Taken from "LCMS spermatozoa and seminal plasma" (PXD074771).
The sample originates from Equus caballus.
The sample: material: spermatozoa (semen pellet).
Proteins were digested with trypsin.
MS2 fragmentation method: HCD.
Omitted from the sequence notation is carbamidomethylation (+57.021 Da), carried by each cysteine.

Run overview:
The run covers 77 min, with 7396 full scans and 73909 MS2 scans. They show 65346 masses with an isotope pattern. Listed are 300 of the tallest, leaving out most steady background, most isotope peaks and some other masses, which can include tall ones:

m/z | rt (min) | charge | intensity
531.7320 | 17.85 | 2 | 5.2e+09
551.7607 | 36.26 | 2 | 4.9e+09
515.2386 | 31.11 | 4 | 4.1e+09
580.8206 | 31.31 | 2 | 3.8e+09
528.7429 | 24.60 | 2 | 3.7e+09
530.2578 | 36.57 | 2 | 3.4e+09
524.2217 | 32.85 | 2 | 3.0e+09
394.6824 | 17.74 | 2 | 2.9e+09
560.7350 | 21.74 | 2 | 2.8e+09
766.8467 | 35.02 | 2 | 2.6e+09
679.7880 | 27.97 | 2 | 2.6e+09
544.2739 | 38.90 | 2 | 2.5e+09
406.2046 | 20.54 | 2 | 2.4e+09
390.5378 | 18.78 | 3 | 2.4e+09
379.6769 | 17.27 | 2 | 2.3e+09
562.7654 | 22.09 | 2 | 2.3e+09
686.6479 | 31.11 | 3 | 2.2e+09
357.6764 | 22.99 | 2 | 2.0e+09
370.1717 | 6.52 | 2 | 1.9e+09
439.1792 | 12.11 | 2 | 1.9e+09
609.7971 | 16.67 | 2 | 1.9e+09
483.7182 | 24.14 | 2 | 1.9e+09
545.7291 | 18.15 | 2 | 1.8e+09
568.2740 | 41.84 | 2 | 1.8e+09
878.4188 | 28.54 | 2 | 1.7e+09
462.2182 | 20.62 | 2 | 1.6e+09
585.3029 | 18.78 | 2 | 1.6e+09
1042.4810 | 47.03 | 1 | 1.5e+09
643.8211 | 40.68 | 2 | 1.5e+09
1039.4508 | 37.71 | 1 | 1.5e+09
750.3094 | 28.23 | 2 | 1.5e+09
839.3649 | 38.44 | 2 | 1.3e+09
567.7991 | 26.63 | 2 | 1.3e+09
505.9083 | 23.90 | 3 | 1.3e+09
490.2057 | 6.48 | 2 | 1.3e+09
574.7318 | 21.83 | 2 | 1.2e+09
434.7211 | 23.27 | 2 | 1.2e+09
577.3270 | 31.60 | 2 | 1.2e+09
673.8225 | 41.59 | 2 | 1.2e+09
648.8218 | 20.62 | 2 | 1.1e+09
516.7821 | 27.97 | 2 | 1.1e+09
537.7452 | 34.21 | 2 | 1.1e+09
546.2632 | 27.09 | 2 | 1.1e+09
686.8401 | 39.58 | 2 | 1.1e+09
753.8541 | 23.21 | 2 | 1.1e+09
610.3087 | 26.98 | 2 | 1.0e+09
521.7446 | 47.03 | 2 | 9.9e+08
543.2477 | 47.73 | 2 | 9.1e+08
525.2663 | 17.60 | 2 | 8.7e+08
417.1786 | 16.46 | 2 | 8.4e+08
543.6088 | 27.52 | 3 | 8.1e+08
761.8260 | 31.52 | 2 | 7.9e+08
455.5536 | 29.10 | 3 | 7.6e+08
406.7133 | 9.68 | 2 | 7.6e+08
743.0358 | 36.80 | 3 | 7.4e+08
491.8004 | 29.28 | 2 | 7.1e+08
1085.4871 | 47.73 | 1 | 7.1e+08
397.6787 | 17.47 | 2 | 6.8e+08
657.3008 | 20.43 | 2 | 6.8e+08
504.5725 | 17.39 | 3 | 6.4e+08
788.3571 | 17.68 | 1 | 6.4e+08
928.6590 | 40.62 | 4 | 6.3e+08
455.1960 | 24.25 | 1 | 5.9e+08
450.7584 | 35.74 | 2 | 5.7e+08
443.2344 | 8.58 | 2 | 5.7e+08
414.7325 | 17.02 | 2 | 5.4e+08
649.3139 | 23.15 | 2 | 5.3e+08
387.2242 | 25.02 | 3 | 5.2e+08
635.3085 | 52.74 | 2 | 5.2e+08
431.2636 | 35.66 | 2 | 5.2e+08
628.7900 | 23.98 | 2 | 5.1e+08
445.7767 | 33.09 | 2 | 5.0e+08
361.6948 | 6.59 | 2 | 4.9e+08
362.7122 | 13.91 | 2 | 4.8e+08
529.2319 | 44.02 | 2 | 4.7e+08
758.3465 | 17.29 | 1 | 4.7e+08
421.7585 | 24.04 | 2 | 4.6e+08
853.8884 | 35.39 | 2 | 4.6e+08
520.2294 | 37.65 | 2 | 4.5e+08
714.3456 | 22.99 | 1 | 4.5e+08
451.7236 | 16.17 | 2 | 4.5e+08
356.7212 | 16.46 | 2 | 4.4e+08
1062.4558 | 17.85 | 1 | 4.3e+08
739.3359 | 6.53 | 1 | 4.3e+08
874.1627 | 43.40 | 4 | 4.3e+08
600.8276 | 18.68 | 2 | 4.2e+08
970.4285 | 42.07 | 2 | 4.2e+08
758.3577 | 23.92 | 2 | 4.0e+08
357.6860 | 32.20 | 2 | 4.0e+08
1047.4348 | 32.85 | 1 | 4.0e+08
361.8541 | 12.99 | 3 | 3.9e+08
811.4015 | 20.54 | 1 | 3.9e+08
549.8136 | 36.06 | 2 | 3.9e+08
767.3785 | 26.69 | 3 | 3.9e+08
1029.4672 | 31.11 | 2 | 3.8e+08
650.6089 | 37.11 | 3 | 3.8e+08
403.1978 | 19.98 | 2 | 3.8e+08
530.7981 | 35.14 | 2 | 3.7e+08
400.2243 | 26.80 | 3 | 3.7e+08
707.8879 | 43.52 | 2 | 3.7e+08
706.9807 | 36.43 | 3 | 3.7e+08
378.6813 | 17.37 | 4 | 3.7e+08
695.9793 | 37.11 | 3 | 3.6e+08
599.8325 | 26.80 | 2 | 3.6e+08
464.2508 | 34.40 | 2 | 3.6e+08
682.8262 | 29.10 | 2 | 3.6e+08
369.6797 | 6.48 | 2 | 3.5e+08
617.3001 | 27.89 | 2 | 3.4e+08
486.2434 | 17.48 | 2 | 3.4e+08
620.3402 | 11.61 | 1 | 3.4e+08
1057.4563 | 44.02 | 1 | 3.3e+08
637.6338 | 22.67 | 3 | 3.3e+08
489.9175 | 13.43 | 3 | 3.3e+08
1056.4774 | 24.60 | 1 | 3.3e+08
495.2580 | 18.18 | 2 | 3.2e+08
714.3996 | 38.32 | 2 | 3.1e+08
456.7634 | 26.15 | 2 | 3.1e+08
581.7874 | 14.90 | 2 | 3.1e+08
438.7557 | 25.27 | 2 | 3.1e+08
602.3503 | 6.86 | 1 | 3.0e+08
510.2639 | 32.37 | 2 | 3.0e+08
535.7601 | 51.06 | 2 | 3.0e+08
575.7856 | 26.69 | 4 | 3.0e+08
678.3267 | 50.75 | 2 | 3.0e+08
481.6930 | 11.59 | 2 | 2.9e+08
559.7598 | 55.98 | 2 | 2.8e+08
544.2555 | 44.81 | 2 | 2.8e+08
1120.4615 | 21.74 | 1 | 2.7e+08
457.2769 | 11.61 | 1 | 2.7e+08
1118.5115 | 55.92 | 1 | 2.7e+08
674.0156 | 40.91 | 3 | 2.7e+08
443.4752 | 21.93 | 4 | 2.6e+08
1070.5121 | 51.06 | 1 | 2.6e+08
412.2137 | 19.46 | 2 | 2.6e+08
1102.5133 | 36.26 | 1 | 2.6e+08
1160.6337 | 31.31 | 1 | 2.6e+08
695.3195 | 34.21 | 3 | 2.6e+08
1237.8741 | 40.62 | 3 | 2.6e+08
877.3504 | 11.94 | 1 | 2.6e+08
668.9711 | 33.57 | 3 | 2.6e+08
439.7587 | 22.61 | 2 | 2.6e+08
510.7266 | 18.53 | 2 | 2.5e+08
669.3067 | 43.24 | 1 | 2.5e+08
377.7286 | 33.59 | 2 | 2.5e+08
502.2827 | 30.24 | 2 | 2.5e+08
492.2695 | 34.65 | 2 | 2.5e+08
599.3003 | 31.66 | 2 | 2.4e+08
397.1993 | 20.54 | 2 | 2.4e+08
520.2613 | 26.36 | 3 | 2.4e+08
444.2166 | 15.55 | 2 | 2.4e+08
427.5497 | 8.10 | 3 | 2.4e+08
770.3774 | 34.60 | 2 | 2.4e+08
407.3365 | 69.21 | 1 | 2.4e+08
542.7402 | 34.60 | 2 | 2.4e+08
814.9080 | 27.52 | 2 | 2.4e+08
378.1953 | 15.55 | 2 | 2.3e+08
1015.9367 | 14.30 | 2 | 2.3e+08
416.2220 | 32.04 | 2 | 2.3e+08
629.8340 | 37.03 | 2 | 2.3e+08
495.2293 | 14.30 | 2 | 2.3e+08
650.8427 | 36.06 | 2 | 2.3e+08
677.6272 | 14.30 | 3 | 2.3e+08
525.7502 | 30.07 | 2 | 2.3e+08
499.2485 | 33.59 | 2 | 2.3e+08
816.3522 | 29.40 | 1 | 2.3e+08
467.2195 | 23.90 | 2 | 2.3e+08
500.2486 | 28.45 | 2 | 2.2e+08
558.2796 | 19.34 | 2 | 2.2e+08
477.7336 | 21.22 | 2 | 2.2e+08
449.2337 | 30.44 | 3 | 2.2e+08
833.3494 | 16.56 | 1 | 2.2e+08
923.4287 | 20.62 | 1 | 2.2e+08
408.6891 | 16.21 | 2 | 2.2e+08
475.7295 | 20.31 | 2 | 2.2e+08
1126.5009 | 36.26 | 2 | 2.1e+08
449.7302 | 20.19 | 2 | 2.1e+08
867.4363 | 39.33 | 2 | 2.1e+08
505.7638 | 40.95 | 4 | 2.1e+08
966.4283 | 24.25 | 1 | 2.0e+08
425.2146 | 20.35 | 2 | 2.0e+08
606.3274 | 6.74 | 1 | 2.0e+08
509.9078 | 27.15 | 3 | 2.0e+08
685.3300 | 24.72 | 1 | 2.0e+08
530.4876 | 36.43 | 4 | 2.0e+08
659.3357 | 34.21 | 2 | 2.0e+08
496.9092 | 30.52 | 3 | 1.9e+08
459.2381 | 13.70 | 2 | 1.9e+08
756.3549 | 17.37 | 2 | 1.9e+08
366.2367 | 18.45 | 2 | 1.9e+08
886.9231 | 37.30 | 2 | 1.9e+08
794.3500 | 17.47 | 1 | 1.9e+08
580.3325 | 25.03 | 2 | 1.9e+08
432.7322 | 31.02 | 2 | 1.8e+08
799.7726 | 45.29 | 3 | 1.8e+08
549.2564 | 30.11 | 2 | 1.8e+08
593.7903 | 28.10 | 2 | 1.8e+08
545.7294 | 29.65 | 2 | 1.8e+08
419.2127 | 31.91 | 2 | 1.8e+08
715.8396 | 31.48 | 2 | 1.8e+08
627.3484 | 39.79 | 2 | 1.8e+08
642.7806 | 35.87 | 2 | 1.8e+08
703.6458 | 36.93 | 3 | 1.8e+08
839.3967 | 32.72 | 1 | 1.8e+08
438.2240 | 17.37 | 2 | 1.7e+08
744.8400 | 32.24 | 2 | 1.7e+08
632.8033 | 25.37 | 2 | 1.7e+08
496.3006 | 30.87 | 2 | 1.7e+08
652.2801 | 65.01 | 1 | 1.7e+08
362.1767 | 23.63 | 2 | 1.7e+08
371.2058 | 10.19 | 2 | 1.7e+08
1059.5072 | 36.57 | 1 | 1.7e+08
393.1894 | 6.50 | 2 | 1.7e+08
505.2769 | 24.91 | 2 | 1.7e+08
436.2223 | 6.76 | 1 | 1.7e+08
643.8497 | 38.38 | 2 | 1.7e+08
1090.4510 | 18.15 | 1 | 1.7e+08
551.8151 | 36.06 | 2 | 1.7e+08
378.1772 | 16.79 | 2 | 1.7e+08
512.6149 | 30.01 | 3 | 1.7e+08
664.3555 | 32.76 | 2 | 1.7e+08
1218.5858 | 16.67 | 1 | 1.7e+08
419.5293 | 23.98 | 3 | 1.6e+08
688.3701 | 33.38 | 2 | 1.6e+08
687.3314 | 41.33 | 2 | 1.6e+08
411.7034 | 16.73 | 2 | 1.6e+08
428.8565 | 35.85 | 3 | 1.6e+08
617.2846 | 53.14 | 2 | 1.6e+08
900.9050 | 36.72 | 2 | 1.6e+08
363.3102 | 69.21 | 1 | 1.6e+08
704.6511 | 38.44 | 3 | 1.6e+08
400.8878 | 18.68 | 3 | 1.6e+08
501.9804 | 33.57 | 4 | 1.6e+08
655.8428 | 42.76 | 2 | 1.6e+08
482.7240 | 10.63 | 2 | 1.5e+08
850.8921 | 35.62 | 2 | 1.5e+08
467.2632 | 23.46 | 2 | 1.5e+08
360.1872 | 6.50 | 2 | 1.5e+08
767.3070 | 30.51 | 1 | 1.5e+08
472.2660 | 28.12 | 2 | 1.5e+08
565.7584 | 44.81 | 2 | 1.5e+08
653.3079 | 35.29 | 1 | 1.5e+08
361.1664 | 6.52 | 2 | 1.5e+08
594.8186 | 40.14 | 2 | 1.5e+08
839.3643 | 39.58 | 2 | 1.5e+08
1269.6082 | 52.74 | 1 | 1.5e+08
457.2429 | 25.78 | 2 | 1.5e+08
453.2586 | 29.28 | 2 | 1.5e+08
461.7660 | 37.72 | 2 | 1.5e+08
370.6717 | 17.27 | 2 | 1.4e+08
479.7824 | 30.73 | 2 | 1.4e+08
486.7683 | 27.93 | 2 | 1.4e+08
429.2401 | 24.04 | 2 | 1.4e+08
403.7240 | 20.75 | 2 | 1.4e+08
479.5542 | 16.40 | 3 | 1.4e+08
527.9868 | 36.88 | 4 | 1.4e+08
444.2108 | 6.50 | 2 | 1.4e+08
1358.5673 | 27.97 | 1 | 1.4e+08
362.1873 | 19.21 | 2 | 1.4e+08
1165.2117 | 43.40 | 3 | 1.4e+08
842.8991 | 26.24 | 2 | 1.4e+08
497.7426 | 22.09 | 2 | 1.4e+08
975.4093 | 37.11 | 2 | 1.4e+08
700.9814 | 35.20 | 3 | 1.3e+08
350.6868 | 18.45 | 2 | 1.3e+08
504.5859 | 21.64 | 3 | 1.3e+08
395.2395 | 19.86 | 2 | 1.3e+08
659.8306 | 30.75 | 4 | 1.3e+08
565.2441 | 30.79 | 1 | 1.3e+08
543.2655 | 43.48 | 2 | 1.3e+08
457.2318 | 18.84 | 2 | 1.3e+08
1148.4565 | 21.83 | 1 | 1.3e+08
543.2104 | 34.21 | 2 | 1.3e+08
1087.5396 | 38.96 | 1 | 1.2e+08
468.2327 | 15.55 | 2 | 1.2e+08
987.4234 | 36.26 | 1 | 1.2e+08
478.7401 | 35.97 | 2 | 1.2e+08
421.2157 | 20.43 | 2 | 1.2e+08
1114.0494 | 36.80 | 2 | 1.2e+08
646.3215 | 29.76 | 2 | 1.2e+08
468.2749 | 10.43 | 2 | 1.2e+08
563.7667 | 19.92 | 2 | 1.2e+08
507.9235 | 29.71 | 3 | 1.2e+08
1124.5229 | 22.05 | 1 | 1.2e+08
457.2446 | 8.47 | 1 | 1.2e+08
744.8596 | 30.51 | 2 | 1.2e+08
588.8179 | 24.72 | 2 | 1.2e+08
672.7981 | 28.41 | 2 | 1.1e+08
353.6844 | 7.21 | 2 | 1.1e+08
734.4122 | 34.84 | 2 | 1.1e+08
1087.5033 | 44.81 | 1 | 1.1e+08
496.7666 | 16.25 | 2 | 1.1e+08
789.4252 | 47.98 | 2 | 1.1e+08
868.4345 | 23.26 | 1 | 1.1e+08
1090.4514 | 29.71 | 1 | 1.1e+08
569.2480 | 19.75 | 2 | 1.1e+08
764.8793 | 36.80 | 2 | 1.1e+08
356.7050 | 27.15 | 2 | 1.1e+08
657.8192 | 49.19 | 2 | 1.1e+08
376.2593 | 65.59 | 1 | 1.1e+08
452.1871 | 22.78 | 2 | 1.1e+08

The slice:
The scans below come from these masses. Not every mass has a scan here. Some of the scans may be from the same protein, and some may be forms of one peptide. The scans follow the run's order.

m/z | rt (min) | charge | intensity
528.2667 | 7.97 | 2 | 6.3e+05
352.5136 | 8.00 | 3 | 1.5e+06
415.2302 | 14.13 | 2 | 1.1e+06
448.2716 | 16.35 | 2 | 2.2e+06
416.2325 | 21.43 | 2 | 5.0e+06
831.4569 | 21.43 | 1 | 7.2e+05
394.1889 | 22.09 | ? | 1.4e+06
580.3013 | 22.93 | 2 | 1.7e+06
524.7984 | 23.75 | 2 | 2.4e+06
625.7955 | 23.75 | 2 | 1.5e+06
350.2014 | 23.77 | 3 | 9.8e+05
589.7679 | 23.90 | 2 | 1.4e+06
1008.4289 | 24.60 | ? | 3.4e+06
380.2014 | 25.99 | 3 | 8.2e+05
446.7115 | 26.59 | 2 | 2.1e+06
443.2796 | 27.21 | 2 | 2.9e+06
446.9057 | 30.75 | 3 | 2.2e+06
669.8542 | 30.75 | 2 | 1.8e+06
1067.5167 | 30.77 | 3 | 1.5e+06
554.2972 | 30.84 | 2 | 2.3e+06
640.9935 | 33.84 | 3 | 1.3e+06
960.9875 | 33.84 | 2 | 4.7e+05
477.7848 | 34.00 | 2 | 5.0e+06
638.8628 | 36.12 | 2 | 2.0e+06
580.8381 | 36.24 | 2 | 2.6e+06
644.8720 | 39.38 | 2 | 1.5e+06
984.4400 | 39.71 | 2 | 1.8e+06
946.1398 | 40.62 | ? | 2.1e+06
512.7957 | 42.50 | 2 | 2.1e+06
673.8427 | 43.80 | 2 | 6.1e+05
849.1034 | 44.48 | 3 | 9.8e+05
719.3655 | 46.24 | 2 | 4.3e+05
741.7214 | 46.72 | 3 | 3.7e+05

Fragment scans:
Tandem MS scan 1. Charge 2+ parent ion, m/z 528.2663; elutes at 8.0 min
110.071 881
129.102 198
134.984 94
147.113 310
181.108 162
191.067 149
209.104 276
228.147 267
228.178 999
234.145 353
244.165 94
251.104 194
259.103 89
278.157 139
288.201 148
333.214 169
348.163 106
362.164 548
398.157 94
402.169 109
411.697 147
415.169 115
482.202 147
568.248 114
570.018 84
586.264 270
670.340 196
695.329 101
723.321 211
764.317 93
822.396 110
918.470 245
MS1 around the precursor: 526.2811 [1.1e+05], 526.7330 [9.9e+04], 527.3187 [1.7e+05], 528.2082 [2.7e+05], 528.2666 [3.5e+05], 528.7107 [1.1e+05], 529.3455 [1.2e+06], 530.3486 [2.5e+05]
Likeliest peptide: HAETFHVSK
P(correct): 99%
Ion assignments:
mz,ion
110.071,immonium H
129.102,y1-H2O
147.113,y1
181.108,a2
209.104,b2
234.145,y2
333.214,y3
362.164,b6++
411.697,b7++
568.248,b5-H2O
586.264,b5
695.329,a6
723.321,b6
822.396,b7
918.470,y8

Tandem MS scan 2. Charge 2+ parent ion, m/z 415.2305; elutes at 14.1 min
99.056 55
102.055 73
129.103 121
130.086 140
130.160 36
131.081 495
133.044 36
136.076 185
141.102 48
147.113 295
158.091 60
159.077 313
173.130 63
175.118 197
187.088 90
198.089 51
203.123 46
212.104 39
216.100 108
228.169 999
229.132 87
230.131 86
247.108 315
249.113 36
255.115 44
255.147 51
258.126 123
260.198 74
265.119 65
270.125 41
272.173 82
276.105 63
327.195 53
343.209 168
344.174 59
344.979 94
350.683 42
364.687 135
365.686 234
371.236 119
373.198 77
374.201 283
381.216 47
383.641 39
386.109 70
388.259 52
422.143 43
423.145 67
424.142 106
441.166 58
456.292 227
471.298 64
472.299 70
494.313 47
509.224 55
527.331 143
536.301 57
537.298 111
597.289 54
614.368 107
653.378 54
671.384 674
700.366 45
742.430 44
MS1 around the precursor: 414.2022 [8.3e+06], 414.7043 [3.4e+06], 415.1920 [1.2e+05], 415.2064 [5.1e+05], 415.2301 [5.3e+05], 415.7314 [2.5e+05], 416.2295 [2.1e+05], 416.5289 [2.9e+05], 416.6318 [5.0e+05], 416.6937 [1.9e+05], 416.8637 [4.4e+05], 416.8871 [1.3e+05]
Likeliest peptide: SAGSALAPR
P(correct): 99%
Ion assignments:
mz,ion
131.081,a2
158.091,y1-NH3
159.077,b2
175.118,y1
198.089,b3-H2O
216.100,b3
255.147,y2-NH3
272.173,y2
327.195,y7-H2O++
343.209,y3
456.292,y4
527.331,y5
614.368,y6
653.378,y7-H2O
671.384,y7
742.430,y8

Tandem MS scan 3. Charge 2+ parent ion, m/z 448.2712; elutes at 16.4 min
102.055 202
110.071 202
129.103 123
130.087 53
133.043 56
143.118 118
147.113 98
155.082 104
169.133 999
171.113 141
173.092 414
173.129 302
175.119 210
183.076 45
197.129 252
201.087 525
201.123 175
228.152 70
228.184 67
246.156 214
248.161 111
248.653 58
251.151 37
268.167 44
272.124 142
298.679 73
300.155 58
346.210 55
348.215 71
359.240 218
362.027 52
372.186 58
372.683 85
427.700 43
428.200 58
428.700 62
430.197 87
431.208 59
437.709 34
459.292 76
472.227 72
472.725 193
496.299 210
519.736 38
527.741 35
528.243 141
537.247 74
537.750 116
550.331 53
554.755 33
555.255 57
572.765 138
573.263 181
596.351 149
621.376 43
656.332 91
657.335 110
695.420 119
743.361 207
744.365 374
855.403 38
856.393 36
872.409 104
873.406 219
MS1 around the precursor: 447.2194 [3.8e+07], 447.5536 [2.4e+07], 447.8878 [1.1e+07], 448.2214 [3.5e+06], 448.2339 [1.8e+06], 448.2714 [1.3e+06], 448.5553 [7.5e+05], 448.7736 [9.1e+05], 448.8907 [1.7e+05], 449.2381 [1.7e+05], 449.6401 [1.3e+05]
Likeliest peptide: SLVHLAQK
P(correct): 99%
Ion assignments:
mz,ion
110.071,immonium H
129.103,y1-H2O
130.087,y1-NH3
147.113,y1
173.129,a2
201.123,b2
298.679,y5++
346.210,y3
348.215,y6++
459.292,y4
550.331,b5
596.351,y5
621.376,b6
695.420,y6

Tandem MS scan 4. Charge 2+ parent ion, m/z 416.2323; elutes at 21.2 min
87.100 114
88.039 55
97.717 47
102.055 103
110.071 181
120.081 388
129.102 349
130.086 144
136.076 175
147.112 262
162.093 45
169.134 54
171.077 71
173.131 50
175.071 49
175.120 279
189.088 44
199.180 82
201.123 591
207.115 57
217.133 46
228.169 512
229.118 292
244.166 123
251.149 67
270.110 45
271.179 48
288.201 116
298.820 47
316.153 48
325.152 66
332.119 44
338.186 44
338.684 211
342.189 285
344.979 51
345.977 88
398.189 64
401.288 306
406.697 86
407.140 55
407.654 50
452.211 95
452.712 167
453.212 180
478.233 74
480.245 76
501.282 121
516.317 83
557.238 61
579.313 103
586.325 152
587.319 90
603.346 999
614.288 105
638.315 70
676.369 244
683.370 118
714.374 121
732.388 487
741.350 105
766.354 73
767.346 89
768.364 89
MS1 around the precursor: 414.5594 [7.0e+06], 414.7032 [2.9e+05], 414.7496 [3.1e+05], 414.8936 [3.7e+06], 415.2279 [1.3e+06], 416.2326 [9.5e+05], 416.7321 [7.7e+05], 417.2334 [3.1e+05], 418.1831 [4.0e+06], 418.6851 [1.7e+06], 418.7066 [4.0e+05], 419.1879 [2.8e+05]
Likeliest peptide: VESDILR
P(correct): 99%
Ion assignments:
mz,ion
88.039,immonium D
102.055,immonium E
175.120,y1
201.123,a2
229.118,b2
271.179,y2-NH3
288.201,y2
316.153,b3
401.288,y3
516.317,y4
586.325,y5-NH3
603.346,y5
714.374,y6-H2O
732.388,y6

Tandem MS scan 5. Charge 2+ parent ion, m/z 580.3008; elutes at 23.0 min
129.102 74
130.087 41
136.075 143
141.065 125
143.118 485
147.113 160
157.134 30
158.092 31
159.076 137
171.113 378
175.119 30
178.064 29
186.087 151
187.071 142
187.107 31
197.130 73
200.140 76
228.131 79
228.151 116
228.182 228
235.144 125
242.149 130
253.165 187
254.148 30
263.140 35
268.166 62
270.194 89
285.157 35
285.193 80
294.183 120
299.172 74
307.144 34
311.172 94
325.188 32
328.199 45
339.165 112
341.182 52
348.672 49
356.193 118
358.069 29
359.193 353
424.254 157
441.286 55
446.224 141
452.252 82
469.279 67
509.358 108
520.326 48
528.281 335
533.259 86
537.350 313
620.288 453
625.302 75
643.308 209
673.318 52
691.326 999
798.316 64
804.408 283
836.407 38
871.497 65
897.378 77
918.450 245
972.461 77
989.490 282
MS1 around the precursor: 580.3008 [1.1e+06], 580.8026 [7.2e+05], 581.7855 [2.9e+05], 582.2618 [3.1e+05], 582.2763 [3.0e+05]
Likeliest peptide: GLANIASSSPDK
P(correct): 99%
Ion assignments:
mz,ion
129.102,y1-H2O
130.087,y1-NH3
141.065,internal-AS-H2O
143.118,a2
147.113,y1
158.092,internal-AN-CO
159.076,internal-AS
171.113,b2
186.087,internal-AN
242.149,b3
299.172,internal-LAN
328.199,a4
339.165,b4-NH3
341.182,y3-H2O
356.193,b4
359.193,y3
446.224,y4
452.252,b5-NH3
469.279,b5
533.259,y5
620.288,y6
673.318,y7-H2O
691.326,y7
804.408,y8
918.450,y9
972.461,y10-NH3
989.490,y10

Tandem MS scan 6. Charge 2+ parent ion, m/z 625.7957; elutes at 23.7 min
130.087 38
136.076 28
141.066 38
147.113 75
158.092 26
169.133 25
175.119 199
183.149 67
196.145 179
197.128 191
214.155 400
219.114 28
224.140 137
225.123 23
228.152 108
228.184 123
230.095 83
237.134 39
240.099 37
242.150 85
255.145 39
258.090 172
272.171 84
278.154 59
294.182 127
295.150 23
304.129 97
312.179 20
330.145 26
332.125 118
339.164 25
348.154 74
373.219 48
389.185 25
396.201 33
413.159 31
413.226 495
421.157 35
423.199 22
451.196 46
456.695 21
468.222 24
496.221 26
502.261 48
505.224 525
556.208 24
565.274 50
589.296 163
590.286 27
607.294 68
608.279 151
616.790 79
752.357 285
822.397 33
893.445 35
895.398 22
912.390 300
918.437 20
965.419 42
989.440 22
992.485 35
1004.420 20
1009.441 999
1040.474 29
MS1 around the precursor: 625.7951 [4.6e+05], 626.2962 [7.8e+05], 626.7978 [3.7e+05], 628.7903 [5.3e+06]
Likeliest peptide: QLPCYSETPR
P(correct): 99%
Ion assignments:
mz,ion
136.076,immonium Y
158.092,y1-NH3
175.119,y1
214.155,a2
224.140,b2-H2O
225.123,b2-NH3
230.095,internal-PC-CO
242.150,b2
255.145,y2-NH3
258.090,internal-PC
272.171,y2
295.150,y5++
373.219,y3
421.157,internal-PCY
456.695,y7++
496.221,y8-H2O++
502.261,y4
505.224,y8++
589.296,y5
616.790,p-H2O++
752.357,y6
912.390,y7
1009.441,y8

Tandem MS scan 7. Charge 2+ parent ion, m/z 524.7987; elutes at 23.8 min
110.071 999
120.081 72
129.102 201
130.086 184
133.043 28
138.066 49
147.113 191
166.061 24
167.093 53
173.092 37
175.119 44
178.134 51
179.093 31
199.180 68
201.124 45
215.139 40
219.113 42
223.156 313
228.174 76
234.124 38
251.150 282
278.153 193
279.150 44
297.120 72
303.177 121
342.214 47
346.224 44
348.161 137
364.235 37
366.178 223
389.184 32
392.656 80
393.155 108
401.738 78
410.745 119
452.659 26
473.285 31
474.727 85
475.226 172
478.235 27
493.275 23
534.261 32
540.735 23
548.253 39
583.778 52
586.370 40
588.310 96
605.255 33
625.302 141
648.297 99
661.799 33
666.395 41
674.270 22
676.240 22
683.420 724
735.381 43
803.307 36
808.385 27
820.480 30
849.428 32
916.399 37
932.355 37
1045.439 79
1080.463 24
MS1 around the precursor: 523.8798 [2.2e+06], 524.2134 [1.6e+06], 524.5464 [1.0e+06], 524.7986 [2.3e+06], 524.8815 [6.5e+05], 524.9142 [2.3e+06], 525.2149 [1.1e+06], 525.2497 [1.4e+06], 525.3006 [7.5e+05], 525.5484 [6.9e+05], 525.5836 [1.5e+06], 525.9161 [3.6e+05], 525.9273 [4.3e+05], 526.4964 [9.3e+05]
Likeliest peptide: DIHPLLGQR
P(correct): 99%
Ion assignments:
mz,ion
110.071,immonium H
175.119,y1
201.124,a2
223.156,internal-IH-CO
251.150,internal-IH
303.177,y2
342.214,y6++
366.178,b3
410.745,y7++
473.285,y4
586.370,y5
666.395,y6-NH3
683.420,y6
820.480,y7

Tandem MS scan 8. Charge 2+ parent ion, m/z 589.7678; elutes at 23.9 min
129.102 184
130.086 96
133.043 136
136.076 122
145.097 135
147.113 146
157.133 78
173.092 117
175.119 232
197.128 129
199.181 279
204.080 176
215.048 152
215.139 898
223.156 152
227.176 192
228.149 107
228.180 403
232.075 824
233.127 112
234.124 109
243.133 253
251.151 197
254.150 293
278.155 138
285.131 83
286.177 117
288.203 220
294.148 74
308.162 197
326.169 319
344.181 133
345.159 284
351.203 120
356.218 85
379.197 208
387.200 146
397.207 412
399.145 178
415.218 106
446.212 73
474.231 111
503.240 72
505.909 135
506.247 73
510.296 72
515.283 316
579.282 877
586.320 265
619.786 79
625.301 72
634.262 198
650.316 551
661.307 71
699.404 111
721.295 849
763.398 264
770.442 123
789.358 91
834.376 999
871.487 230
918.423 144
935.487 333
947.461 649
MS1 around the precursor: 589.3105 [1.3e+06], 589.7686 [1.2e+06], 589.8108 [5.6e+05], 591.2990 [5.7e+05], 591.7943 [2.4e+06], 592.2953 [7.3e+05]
Likeliest peptide: ACLLSCSPDR
P(correct): 99%
Ion assignments:
mz,ion
133.043,immonium C(cam)
175.119,y1
204.080,a2
232.075,b2
345.159,b3
387.200,y3
474.231,y4
634.262,y5
721.295,y6
834.376,y7
947.461,y8

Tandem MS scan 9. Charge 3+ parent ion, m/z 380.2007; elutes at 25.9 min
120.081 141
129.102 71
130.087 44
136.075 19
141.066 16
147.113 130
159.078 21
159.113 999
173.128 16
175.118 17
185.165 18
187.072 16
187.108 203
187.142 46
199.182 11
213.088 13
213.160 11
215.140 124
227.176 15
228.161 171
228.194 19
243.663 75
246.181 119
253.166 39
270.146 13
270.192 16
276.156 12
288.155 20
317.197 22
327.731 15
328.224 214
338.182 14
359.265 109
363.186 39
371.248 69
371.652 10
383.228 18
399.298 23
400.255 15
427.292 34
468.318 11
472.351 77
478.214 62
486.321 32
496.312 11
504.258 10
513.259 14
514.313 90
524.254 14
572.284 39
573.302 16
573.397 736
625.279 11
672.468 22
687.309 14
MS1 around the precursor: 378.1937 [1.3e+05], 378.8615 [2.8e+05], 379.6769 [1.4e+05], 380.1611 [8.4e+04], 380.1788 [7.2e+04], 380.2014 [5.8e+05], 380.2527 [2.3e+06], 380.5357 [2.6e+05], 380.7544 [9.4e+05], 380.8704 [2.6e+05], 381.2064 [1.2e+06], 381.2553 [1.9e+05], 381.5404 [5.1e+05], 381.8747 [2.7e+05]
Likeliest peptide: IRPFFDSEK
P(correct): 99%
Ion assignments:
mz,ion
120.081,immonium F
129.102,y1-H2O
130.087,y1-NH3
147.113,y1
175.118,b3-H2O++
253.166,b2-NH3
270.192,b2
276.156,y2
363.186,y3
478.214,y4
486.321,a4
513.259,y8++
514.313,b4
625.279,y5

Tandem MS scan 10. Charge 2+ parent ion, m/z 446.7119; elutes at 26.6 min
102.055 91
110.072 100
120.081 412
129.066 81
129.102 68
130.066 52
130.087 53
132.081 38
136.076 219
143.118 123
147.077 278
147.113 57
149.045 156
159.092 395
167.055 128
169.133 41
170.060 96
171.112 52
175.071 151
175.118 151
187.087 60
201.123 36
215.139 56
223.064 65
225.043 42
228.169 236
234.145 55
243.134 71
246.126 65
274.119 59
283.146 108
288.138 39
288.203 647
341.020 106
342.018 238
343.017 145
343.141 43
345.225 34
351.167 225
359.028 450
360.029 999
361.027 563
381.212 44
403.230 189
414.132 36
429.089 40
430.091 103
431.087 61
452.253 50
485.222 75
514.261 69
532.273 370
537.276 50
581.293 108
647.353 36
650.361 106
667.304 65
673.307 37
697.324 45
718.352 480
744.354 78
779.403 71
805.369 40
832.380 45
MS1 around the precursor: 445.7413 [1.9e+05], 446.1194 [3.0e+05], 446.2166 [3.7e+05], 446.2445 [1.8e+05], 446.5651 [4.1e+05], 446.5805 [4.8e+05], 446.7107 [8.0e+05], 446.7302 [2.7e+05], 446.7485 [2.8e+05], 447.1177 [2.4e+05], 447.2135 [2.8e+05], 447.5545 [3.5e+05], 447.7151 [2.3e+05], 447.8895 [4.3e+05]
Likeliest peptide: SSWEDIR
P(correct): 99%
Ion assignments:
mz,ion
102.055,immonium E
147.077,a2
159.092,immonium W
175.071,b2
175.118,y1
288.203,y2
343.141,b3-H2O
351.167,y5-NH3++
403.230,y3
514.261,y4-H2O
532.273,y4
718.352,y5

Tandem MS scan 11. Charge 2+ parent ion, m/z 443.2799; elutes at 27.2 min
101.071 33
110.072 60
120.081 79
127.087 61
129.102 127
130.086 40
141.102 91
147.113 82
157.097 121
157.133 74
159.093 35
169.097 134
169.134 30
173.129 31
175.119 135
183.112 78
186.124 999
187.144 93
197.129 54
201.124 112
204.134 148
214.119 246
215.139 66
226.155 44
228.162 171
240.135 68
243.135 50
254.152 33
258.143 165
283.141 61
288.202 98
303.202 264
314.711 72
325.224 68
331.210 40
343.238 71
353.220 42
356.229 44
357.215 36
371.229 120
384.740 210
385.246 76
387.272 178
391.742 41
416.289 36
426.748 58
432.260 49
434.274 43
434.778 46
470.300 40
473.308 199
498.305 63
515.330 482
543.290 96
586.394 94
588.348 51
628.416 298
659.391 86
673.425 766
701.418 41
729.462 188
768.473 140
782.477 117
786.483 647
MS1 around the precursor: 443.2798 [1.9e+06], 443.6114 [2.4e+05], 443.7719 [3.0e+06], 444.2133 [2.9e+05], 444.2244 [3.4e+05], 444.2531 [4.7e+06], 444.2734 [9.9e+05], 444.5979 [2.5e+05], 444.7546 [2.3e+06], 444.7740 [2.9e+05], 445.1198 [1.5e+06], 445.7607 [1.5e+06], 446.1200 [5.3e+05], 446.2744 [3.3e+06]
Likeliest peptide: VGTLQVLR
P(correct): 99%
Ion assignments:
mz,ion
101.071,immonium Q
129.102,a2
157.097,b2
175.119,y1
240.135,b3-H2O
258.143,b3
288.202,y2
314.711,y5++
353.220,b4-H2O
356.229,y6-H2O++
371.229,b4
384.740,y7-H2O++
387.272,y3
434.274,p-H2O++
434.778,p-H2O++ isotope
498.305,y4-NH3
515.330,y4
628.416,y5
729.462,y6
768.473,y7-H2O
786.483,y7
Probably mixed in: NVSIGIVGK/2 at m/z 443.77, with y1 147.113, y2 204.134, b2 214.119, y3 303.202, y4 416.289, y5 473.308, y6 586.394, y7 673.425

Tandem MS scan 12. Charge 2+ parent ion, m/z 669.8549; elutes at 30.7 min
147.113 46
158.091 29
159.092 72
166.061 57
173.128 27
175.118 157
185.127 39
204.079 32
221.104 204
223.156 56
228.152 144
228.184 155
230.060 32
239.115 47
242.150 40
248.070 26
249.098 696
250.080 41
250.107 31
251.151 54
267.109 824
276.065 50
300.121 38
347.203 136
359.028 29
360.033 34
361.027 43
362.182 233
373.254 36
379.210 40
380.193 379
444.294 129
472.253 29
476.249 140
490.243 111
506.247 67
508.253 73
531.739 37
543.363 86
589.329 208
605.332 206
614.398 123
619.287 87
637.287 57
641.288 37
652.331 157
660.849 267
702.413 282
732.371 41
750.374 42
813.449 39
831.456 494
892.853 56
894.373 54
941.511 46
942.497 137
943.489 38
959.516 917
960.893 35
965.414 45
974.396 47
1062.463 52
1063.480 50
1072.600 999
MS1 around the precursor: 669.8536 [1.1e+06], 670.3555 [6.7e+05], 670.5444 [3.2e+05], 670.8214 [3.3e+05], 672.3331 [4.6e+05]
Likeliest peptide: EHLQELLETAR
P(correct): 99%
Ion assignments:
mz,ion
158.091,y1-NH3
175.118,y1
223.156,internal-HL-CO
239.115,a2
242.150,internal-LQ
249.098,b2-H2O
251.151,internal-HL
267.109,b2
347.203,y3
362.182,b3-H2O
379.210,internal-HLQ
380.193,b3
476.249,y4
490.243,b4-H2O
508.253,b4
589.329,y5
605.332,y10++
619.287,b5-H2O
637.287,b5
660.849,p-H2O++
702.413,y6
732.371,b6-H2O
750.374,b6
813.449,y7-H2O
831.456,y7
941.511,y8-H2O
959.516,y8
1072.600,y9

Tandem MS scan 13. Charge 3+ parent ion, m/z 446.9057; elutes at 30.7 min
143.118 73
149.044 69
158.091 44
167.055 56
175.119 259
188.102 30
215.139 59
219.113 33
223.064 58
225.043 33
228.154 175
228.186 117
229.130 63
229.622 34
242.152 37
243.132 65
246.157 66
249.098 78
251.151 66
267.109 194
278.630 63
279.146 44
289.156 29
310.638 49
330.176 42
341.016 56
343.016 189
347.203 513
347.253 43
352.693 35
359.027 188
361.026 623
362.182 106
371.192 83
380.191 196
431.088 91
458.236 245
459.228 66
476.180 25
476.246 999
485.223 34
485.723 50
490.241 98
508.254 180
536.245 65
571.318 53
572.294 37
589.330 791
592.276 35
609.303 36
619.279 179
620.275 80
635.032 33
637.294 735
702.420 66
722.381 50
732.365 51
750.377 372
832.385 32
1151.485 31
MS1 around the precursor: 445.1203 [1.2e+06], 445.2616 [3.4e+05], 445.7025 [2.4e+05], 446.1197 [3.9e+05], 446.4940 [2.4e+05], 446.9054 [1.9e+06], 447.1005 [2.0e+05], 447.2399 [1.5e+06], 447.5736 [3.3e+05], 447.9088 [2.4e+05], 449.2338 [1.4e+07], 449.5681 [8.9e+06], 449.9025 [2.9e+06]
Same neutral mass as scan 12, at another charge and at about the same time. Recurring here: scan 12's b4, b5, b6, y1, y3, y4, y5 and y6.
Likeliest peptide: EHLQELLETAR
P(correct): 99%
Ion assignments:
mz,ion
158.091,y1-NH3
175.119,y1
215.139,internal-EL-CO
229.130,y2-NH3
229.622,y4-H2O++
243.132,internal-EL
246.157,y2
249.098,b2-H2O
251.151,internal-HL
267.109,b2
310.638,b5-NH3++
330.176,y3-NH3
347.203,y3
362.182,b3-H2O
371.192,internal-LQE
380.191,b3
458.236,y4-H2O
476.246,y4
490.241,b4-H2O
508.254,b4
571.318,y5-H2O
589.330,y5
609.303,a5
619.279,b5-H2O
637.294,b5
702.420,y6
722.381,a6
732.365,b6-H2O
750.377,b6

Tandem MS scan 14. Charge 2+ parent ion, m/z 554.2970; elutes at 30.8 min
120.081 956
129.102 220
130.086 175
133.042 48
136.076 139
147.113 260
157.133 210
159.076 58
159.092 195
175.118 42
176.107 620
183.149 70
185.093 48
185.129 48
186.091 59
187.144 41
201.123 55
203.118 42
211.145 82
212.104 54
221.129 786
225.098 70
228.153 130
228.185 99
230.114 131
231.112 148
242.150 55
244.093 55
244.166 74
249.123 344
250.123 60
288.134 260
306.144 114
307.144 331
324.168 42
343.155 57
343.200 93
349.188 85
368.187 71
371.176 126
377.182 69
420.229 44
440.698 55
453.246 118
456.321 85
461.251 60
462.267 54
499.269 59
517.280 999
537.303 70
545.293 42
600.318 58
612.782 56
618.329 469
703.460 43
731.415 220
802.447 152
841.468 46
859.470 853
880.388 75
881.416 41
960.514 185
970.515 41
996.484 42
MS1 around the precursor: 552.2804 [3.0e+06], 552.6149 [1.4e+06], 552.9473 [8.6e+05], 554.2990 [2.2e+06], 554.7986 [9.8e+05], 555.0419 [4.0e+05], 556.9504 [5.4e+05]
Likeliest peptide: FTGALTPLCK
P(correct): 99%
Ion assignments:
mz,ion
120.081,immonium F
129.102,y1-H2O
130.086,y1-NH3
133.042,immonium C(cam)
147.113,y1
157.133,internal-AL-CO
159.076,internal-TG
183.149,internal-PL-CO
185.129,internal-AL
211.145,internal-PL
212.104,internal-TGA-H2O
221.129,a2
230.114,internal-TGA
231.112,b2-H2O
242.150,internal-GAL
249.123,b2
288.134,b3-H2O
306.144,b3
307.144,y2
343.200,internal-TGAL
349.188,a4
371.176,internal-PLC
377.182,b4
420.229,y3
499.269,y4-H2O
517.280,y4
545.293,p-H2O++
600.318,y5-H2O
618.329,y5
731.415,y6
802.447,y7
841.468,y8-H2O
859.470,y8
960.514,y9

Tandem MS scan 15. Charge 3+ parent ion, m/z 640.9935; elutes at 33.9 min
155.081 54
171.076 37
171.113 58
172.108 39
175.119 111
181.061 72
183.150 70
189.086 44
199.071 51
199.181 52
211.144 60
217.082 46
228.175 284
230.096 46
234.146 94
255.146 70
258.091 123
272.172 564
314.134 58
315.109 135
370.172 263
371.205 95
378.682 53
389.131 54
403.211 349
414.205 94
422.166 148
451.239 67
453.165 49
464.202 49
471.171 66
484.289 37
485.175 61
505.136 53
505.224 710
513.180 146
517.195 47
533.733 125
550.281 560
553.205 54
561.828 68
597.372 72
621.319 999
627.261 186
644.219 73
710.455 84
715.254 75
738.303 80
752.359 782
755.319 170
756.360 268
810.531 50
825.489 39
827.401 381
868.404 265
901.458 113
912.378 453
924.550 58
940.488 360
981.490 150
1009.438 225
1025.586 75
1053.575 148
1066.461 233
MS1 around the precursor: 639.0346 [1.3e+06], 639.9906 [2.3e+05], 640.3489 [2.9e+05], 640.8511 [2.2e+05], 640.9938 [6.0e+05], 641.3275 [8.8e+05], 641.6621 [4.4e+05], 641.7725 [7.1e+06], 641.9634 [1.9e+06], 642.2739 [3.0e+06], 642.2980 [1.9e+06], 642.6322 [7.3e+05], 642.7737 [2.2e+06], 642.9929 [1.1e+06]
Likeliest peptide: RQEVGADALLIQYDDSK
P(correct): 99%
Ion assignments:
mz,ion
234.146,y2
314.134,y5++
370.172,b7-NH3++
378.682,b7++
414.205,b3
464.202,y4
627.261,y5
738.303,y6-NH3
755.319,y6
756.360,b7
827.401,b8
868.404,y7
940.488,b9
981.490,y8
1053.575,b10
Probably mixed in: ESGPCMAFMPR/2 at m/z 641.77, with y1 175.119, b2 217.082, y2 272.172, y3 403.211, y4 550.281, y5 621.319, y6 752.359, y8 1009.438, y9 1066.461

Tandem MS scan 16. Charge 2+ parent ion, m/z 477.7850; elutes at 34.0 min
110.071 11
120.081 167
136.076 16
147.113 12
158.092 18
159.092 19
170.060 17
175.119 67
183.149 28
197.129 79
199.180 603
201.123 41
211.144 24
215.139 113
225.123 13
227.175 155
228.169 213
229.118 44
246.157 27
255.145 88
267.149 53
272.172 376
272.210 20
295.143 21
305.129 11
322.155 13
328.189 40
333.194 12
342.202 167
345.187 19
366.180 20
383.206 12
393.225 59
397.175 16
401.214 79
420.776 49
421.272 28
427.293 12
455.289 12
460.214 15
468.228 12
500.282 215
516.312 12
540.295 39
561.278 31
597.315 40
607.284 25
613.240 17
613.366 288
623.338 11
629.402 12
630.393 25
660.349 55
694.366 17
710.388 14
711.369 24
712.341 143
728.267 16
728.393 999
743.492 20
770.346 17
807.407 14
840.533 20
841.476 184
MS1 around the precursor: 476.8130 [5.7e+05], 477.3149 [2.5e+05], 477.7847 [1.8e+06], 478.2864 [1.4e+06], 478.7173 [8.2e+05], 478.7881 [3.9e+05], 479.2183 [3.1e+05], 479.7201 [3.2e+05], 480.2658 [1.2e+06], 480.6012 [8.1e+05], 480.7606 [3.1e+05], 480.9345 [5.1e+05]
Likeliest peptide: LLDLVEPR
P(correct): 99%
Ion assignments:
mz,ion
158.092,y1-NH3
175.119,y1
199.180,a2
201.123,internal-LD-CO
227.175,b2
229.118,internal-LD
255.145,y2-NH3
272.172,y2
328.189,internal-DLV
342.202,b3
383.206,y3-H2O
401.214,y3
427.293,a4
455.289,b4
500.282,y4
613.366,y5
710.388,y6-H2O
711.369,y6-NH3
728.393,y6
841.476,y7

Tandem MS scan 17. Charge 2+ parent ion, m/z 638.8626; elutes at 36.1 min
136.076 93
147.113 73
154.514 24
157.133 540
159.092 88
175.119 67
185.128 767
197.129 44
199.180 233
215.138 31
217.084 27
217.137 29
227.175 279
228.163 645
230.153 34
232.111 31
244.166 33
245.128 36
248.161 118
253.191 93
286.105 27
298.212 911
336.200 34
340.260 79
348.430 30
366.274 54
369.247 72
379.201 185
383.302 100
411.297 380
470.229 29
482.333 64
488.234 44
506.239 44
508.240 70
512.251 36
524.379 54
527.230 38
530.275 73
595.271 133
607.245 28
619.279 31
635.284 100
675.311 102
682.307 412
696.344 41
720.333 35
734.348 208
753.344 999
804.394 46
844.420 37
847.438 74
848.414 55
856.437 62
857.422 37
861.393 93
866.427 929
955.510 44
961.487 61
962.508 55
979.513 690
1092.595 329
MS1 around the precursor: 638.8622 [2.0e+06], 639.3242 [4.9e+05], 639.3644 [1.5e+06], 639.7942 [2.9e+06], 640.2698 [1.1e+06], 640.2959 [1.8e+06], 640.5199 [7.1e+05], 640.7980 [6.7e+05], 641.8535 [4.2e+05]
Likeliest peptide: AIILLASSEMTK
P(correct): 99%
Ion assignments:
mz,ion
147.113,y1
157.133,a2
185.128,b2
199.180,internal-II-CO
217.084,internal-SE
227.175,internal-II
230.153,y2-H2O
248.161,y2
298.212,b3
340.260,internal-IIL
379.201,y3
383.302,a4
411.297,b4
508.240,y4
524.379,b5
595.271,y5
682.307,y6
753.344,y7
848.414,y8-H2O
866.427,y8
979.513,y9
1092.595,y10
Probably mixed in: EGMNIVEAMER/2 at m/z 639.79, with y1 175.119, y4 506.239, y5 635.284, y6 734.348, y7 847.438

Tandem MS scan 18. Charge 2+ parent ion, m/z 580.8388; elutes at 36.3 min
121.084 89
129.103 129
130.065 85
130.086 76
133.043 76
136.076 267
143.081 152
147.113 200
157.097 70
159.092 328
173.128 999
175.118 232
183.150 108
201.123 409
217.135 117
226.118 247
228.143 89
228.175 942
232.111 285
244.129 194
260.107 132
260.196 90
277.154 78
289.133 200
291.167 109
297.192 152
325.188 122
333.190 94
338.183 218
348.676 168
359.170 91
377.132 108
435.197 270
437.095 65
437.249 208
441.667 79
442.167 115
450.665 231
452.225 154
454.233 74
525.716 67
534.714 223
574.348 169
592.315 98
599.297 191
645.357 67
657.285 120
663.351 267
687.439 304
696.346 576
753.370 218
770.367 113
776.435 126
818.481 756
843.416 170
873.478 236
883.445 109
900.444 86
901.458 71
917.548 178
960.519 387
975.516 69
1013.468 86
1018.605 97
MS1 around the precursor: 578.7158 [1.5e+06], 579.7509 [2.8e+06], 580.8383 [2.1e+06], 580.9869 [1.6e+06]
Likeliest peptide: AATVMINSLLK
P(correct): 99%
Ion assignments:
mz,ion
129.103,y1-H2O
130.086,y1-NH3
143.081,b2
147.113,y1
226.118,b3-H2O
244.129,b3
260.196,y2
325.188,b4-H2O
687.439,y6
818.481,y7
917.548,y8
1018.605,y9

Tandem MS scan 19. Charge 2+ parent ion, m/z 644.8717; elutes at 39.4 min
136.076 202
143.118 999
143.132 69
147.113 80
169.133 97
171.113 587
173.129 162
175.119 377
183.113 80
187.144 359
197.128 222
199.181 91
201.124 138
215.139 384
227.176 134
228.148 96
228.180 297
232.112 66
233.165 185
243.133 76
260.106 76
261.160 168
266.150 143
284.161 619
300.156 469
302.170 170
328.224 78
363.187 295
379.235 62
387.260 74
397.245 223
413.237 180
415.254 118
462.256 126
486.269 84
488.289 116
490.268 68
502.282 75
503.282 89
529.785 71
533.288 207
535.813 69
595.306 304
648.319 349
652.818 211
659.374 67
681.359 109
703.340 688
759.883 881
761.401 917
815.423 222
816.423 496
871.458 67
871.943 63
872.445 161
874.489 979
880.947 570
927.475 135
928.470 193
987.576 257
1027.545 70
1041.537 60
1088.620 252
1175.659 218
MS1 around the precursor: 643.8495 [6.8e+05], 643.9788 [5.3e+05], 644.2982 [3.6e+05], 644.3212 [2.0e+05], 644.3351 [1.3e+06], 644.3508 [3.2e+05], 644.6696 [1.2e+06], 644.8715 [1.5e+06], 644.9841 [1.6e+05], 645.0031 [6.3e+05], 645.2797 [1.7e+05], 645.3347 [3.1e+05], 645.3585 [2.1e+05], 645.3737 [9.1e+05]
Likeliest peptide: LSTILLDAVTDK
P(correct): 99%
Ion assignments:
mz,ion
147.113,y1
173.129,a2
183.113,b2-H2O
201.124,b2
284.161,b3-H2O
300.156,internal-LDA
302.170,b3
328.224,internal-TIL
363.187,y3
387.260,a4
397.245,b4-H2O
413.237,internal-LLDA
415.254,b4
462.256,y4
533.288,y5
535.813,y10-H2O++
648.319,y6
761.401,y7
874.489,y8
987.576,y9
1088.620,y10
1175.659,y11

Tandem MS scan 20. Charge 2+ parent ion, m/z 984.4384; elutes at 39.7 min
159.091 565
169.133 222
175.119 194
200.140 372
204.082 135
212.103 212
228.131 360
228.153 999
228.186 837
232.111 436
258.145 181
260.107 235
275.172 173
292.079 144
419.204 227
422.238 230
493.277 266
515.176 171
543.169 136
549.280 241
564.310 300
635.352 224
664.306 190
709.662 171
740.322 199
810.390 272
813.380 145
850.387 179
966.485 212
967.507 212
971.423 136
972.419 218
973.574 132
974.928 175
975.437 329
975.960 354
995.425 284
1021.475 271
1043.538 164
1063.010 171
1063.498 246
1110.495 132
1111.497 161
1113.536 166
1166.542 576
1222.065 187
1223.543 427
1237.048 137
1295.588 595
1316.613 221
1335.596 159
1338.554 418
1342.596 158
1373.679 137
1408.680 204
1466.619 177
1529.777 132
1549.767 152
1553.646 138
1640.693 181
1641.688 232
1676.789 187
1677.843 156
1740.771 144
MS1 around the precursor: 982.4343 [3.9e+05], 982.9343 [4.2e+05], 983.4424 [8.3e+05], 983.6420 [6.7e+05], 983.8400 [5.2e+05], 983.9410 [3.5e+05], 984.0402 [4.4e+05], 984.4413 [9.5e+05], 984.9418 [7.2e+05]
Likeliest peptide: MCGPNLECEELAAAFQK
P(correct): 99%
Ion assignments:
mz,ion
258.145,y2-NH3
275.172,y2
292.079,b2
422.238,y3
493.277,y4
543.169,b5-NH3
564.310,y5
635.352,y6
810.390,y14++
975.437,p-H2O++
1166.542,y10
1295.588,y11
1408.680,y12
1676.789,y15

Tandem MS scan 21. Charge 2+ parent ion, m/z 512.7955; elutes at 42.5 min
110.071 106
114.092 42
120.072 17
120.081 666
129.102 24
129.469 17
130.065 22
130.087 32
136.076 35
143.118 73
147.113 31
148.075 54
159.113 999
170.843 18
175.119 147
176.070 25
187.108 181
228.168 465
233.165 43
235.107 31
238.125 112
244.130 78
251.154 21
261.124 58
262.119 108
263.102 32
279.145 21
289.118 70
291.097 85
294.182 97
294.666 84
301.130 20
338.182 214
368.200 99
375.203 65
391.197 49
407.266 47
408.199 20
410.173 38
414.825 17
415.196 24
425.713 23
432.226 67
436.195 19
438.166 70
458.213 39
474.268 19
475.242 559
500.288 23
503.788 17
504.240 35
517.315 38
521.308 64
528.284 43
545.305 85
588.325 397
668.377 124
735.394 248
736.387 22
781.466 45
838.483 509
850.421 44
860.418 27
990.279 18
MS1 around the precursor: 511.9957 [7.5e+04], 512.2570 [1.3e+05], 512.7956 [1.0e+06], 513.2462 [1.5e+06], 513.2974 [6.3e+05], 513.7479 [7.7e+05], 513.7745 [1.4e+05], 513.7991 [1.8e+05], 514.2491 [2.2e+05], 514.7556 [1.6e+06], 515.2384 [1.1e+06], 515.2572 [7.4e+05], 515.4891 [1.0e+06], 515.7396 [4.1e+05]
Likeliest peptide: SVGIFNIFK
P(correct): 99%
Ion assignments:
mz,ion
120.081,immonium F
129.102,y1-H2O
130.087,y1-NH3
147.113,y1
159.113,a2
187.108,b2
244.130,b3
262.119,internal-FN
294.182,y2
375.203,internal-IFN
407.266,y3
432.226,internal-GIFN
503.788,p-H2O++
521.308,y4
668.377,y5
781.466,y6
838.483,y7

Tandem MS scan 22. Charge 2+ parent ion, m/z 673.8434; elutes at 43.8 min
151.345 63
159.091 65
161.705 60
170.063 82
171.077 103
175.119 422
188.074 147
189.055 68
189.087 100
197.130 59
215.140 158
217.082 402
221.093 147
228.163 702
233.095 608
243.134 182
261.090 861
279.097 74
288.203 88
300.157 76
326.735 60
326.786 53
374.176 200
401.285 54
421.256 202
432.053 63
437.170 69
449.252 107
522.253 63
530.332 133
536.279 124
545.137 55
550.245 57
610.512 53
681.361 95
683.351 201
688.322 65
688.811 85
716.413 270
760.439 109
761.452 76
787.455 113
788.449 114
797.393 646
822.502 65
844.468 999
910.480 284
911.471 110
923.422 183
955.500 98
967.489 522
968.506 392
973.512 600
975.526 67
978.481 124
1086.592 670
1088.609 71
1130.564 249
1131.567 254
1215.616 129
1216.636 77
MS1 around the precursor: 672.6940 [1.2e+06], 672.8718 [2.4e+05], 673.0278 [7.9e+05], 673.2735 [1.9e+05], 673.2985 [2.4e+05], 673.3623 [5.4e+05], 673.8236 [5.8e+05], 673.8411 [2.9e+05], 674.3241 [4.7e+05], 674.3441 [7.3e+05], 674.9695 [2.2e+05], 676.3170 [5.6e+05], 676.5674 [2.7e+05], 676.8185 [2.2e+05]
Likeliest peptide: MELEGAWELLR
P(correct): 99%
Ion assignments:
mz,ion
159.091,immonium W
175.119,y1
215.140,internal-EL-CO
233.095,a2
243.134,internal-EL
261.090,b2
288.203,y2
300.157,internal-LEG
374.176,b3
401.285,y3
530.332,y4
716.413,y5
787.455,y6
844.468,y7
955.500,y8-H2O
973.512,y8
1086.592,y9
1215.616,y10

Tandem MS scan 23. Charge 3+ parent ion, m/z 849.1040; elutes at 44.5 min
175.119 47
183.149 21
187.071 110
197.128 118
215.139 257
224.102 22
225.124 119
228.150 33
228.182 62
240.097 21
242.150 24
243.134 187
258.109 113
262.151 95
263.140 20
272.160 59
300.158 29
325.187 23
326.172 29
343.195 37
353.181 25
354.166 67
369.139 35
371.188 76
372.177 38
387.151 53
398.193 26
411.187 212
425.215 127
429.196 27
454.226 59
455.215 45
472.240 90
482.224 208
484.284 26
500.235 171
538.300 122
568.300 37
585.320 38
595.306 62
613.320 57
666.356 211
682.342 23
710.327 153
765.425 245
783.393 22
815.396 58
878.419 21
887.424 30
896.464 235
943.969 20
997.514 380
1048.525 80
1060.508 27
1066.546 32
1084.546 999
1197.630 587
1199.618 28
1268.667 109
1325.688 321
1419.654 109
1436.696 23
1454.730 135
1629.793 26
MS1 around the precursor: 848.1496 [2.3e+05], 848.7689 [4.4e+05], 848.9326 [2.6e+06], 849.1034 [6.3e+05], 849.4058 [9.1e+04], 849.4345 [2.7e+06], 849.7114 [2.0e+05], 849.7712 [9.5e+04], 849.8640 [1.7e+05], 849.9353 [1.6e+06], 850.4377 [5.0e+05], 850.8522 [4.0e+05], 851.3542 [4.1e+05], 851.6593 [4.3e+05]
Likeliest peptide: TAVVSSLLGSPLPFDSHTCTLWR picked at isotope +1
P(correct): 85%
Ion assignments:
mz,ion
175.119,y1
272.160,b3
710.327,y11++
815.396,y13++
878.419,y15-H2O++
887.424,y15++
896.464,b18-H2O++
943.969,y16++
1060.508,y8
1419.654,y11
1629.793,y13

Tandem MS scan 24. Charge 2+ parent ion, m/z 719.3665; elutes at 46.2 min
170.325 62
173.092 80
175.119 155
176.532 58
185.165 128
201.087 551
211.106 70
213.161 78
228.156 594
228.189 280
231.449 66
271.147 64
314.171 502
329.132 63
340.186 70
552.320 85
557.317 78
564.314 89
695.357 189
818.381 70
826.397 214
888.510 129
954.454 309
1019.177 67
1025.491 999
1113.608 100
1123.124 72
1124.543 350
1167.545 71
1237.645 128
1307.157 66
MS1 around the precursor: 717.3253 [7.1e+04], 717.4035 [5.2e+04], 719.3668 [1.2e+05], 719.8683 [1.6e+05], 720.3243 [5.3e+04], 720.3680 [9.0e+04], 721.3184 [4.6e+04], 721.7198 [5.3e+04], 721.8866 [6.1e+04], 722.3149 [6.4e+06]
Likeliest peptide: AELVAQMMEFIR
P(correct): 99%
Ion assignments:
mz,ion
173.092,a2
175.119,y1
185.165,internal-LV-CO
201.087,b2
213.161,internal-LV
314.171,b3
564.314,y4
695.357,y5
826.397,y6
954.454,y7
1025.491,y8
1237.645,y10

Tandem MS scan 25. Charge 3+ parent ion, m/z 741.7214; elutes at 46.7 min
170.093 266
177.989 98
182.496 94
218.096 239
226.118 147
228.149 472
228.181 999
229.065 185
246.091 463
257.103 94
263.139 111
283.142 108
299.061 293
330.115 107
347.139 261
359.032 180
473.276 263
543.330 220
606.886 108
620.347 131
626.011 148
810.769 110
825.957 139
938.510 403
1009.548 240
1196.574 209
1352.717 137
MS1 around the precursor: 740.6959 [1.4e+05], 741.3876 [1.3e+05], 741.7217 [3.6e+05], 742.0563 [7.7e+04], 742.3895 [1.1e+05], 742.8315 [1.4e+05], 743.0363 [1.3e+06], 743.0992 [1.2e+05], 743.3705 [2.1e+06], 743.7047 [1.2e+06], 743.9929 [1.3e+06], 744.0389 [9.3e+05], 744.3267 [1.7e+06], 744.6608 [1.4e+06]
Likeliest peptide: NMTPQGLQIMVEHLSPWIK picked at isotope +1
P(correct): 90%
Ion assignments:
mz,ion
218.096,a2
226.118,internal-PQ
229.065,b2-NH3
246.091,b2
283.142,internal-PQG
330.115,b3-NH3
347.139,b3
543.330,y4
626.011,y16+++
825.957,y14++
938.510,y16++
1009.548,y8
1196.574,b11-NH3

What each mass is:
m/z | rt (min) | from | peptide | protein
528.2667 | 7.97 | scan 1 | HAETFHVSK | MROH1
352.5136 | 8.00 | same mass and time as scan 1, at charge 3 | HAETFHVSK | MROH1
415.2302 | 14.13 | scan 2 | SAGSALAPR | MROH1
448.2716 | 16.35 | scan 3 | SLVHLAQK | MROH1
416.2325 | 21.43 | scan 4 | VESDILR | MROH1
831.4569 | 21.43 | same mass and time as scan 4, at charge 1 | VESDILR | MROH1
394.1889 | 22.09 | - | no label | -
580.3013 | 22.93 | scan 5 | GLANIASSSPDK | MROH1
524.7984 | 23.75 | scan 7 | DIHPLLGQR | MROH1
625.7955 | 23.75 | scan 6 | QLPCYSETPR | MROH1
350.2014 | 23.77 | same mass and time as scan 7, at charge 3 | DIHPLLGQR | MROH1
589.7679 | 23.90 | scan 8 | ACLLSCSPDR | MROH1
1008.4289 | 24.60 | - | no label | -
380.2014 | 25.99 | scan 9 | IRPFFDSEK | MROH1
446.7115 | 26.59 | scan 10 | SSWEDIR | MROH1
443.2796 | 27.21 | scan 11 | VGTLQVLR | MROH1
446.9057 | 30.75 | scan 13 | EHLQELLETAR | MROH1
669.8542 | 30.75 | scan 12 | EHLQELLETAR | MROH1
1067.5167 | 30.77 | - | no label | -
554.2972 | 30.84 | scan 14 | FTGALTPLCK | MROH1
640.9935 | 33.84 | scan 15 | RQEVGADALLIQYDDSK | MROH1
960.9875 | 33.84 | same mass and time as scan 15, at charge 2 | RQEVGADALLIQYDDSK | MROH1
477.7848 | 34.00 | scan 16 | LLDLVEPR | MROH1
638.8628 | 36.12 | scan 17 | AIILLASSEMTK | MROH1
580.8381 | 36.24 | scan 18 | AATVMINSLLK | MROH1
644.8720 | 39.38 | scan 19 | LSTILLDAVTDK | MROH1
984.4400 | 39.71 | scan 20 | MCGPNLECEELAAAFQK | MROH1
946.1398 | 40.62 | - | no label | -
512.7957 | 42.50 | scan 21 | SVGIFNIFK | MROH1
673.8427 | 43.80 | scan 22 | MELEGAWELLR | MROH1
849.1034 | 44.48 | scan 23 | TAVVSSLLGSPLPFDSHTCTLWR picked at isotope +1 | MROH1
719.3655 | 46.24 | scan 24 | AELVAQMMEFIR | MROH1
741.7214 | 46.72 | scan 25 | NMTPQGLQIMVEHLSPWIK picked at isotope +1 | MROH1

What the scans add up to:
- Scans 1, 2, 3, 4, 5, 6, 7, 8, 9, 10, 11, 12, 13, 14, 15, 16, 17, 18, 19, 20, 21, 22, 23, 24 and 25: 24 peptides of Maestro heat like repeat family member 1 (MROH1, A0A9L0QY36). These scans cover residues 9-20, 87-98, 277-285, 367-374, 495-529, 569-577, 633-642, 666-676, 717-725, 759-765, 817-828, 909-927, 1070-1080, 1126-1148, 1179-1188, 1248-1256, 1284-1294, 1384-1395, 1432-1439, 1452-1460, 1518-1534 and 1576-1582 of its 1654 residues.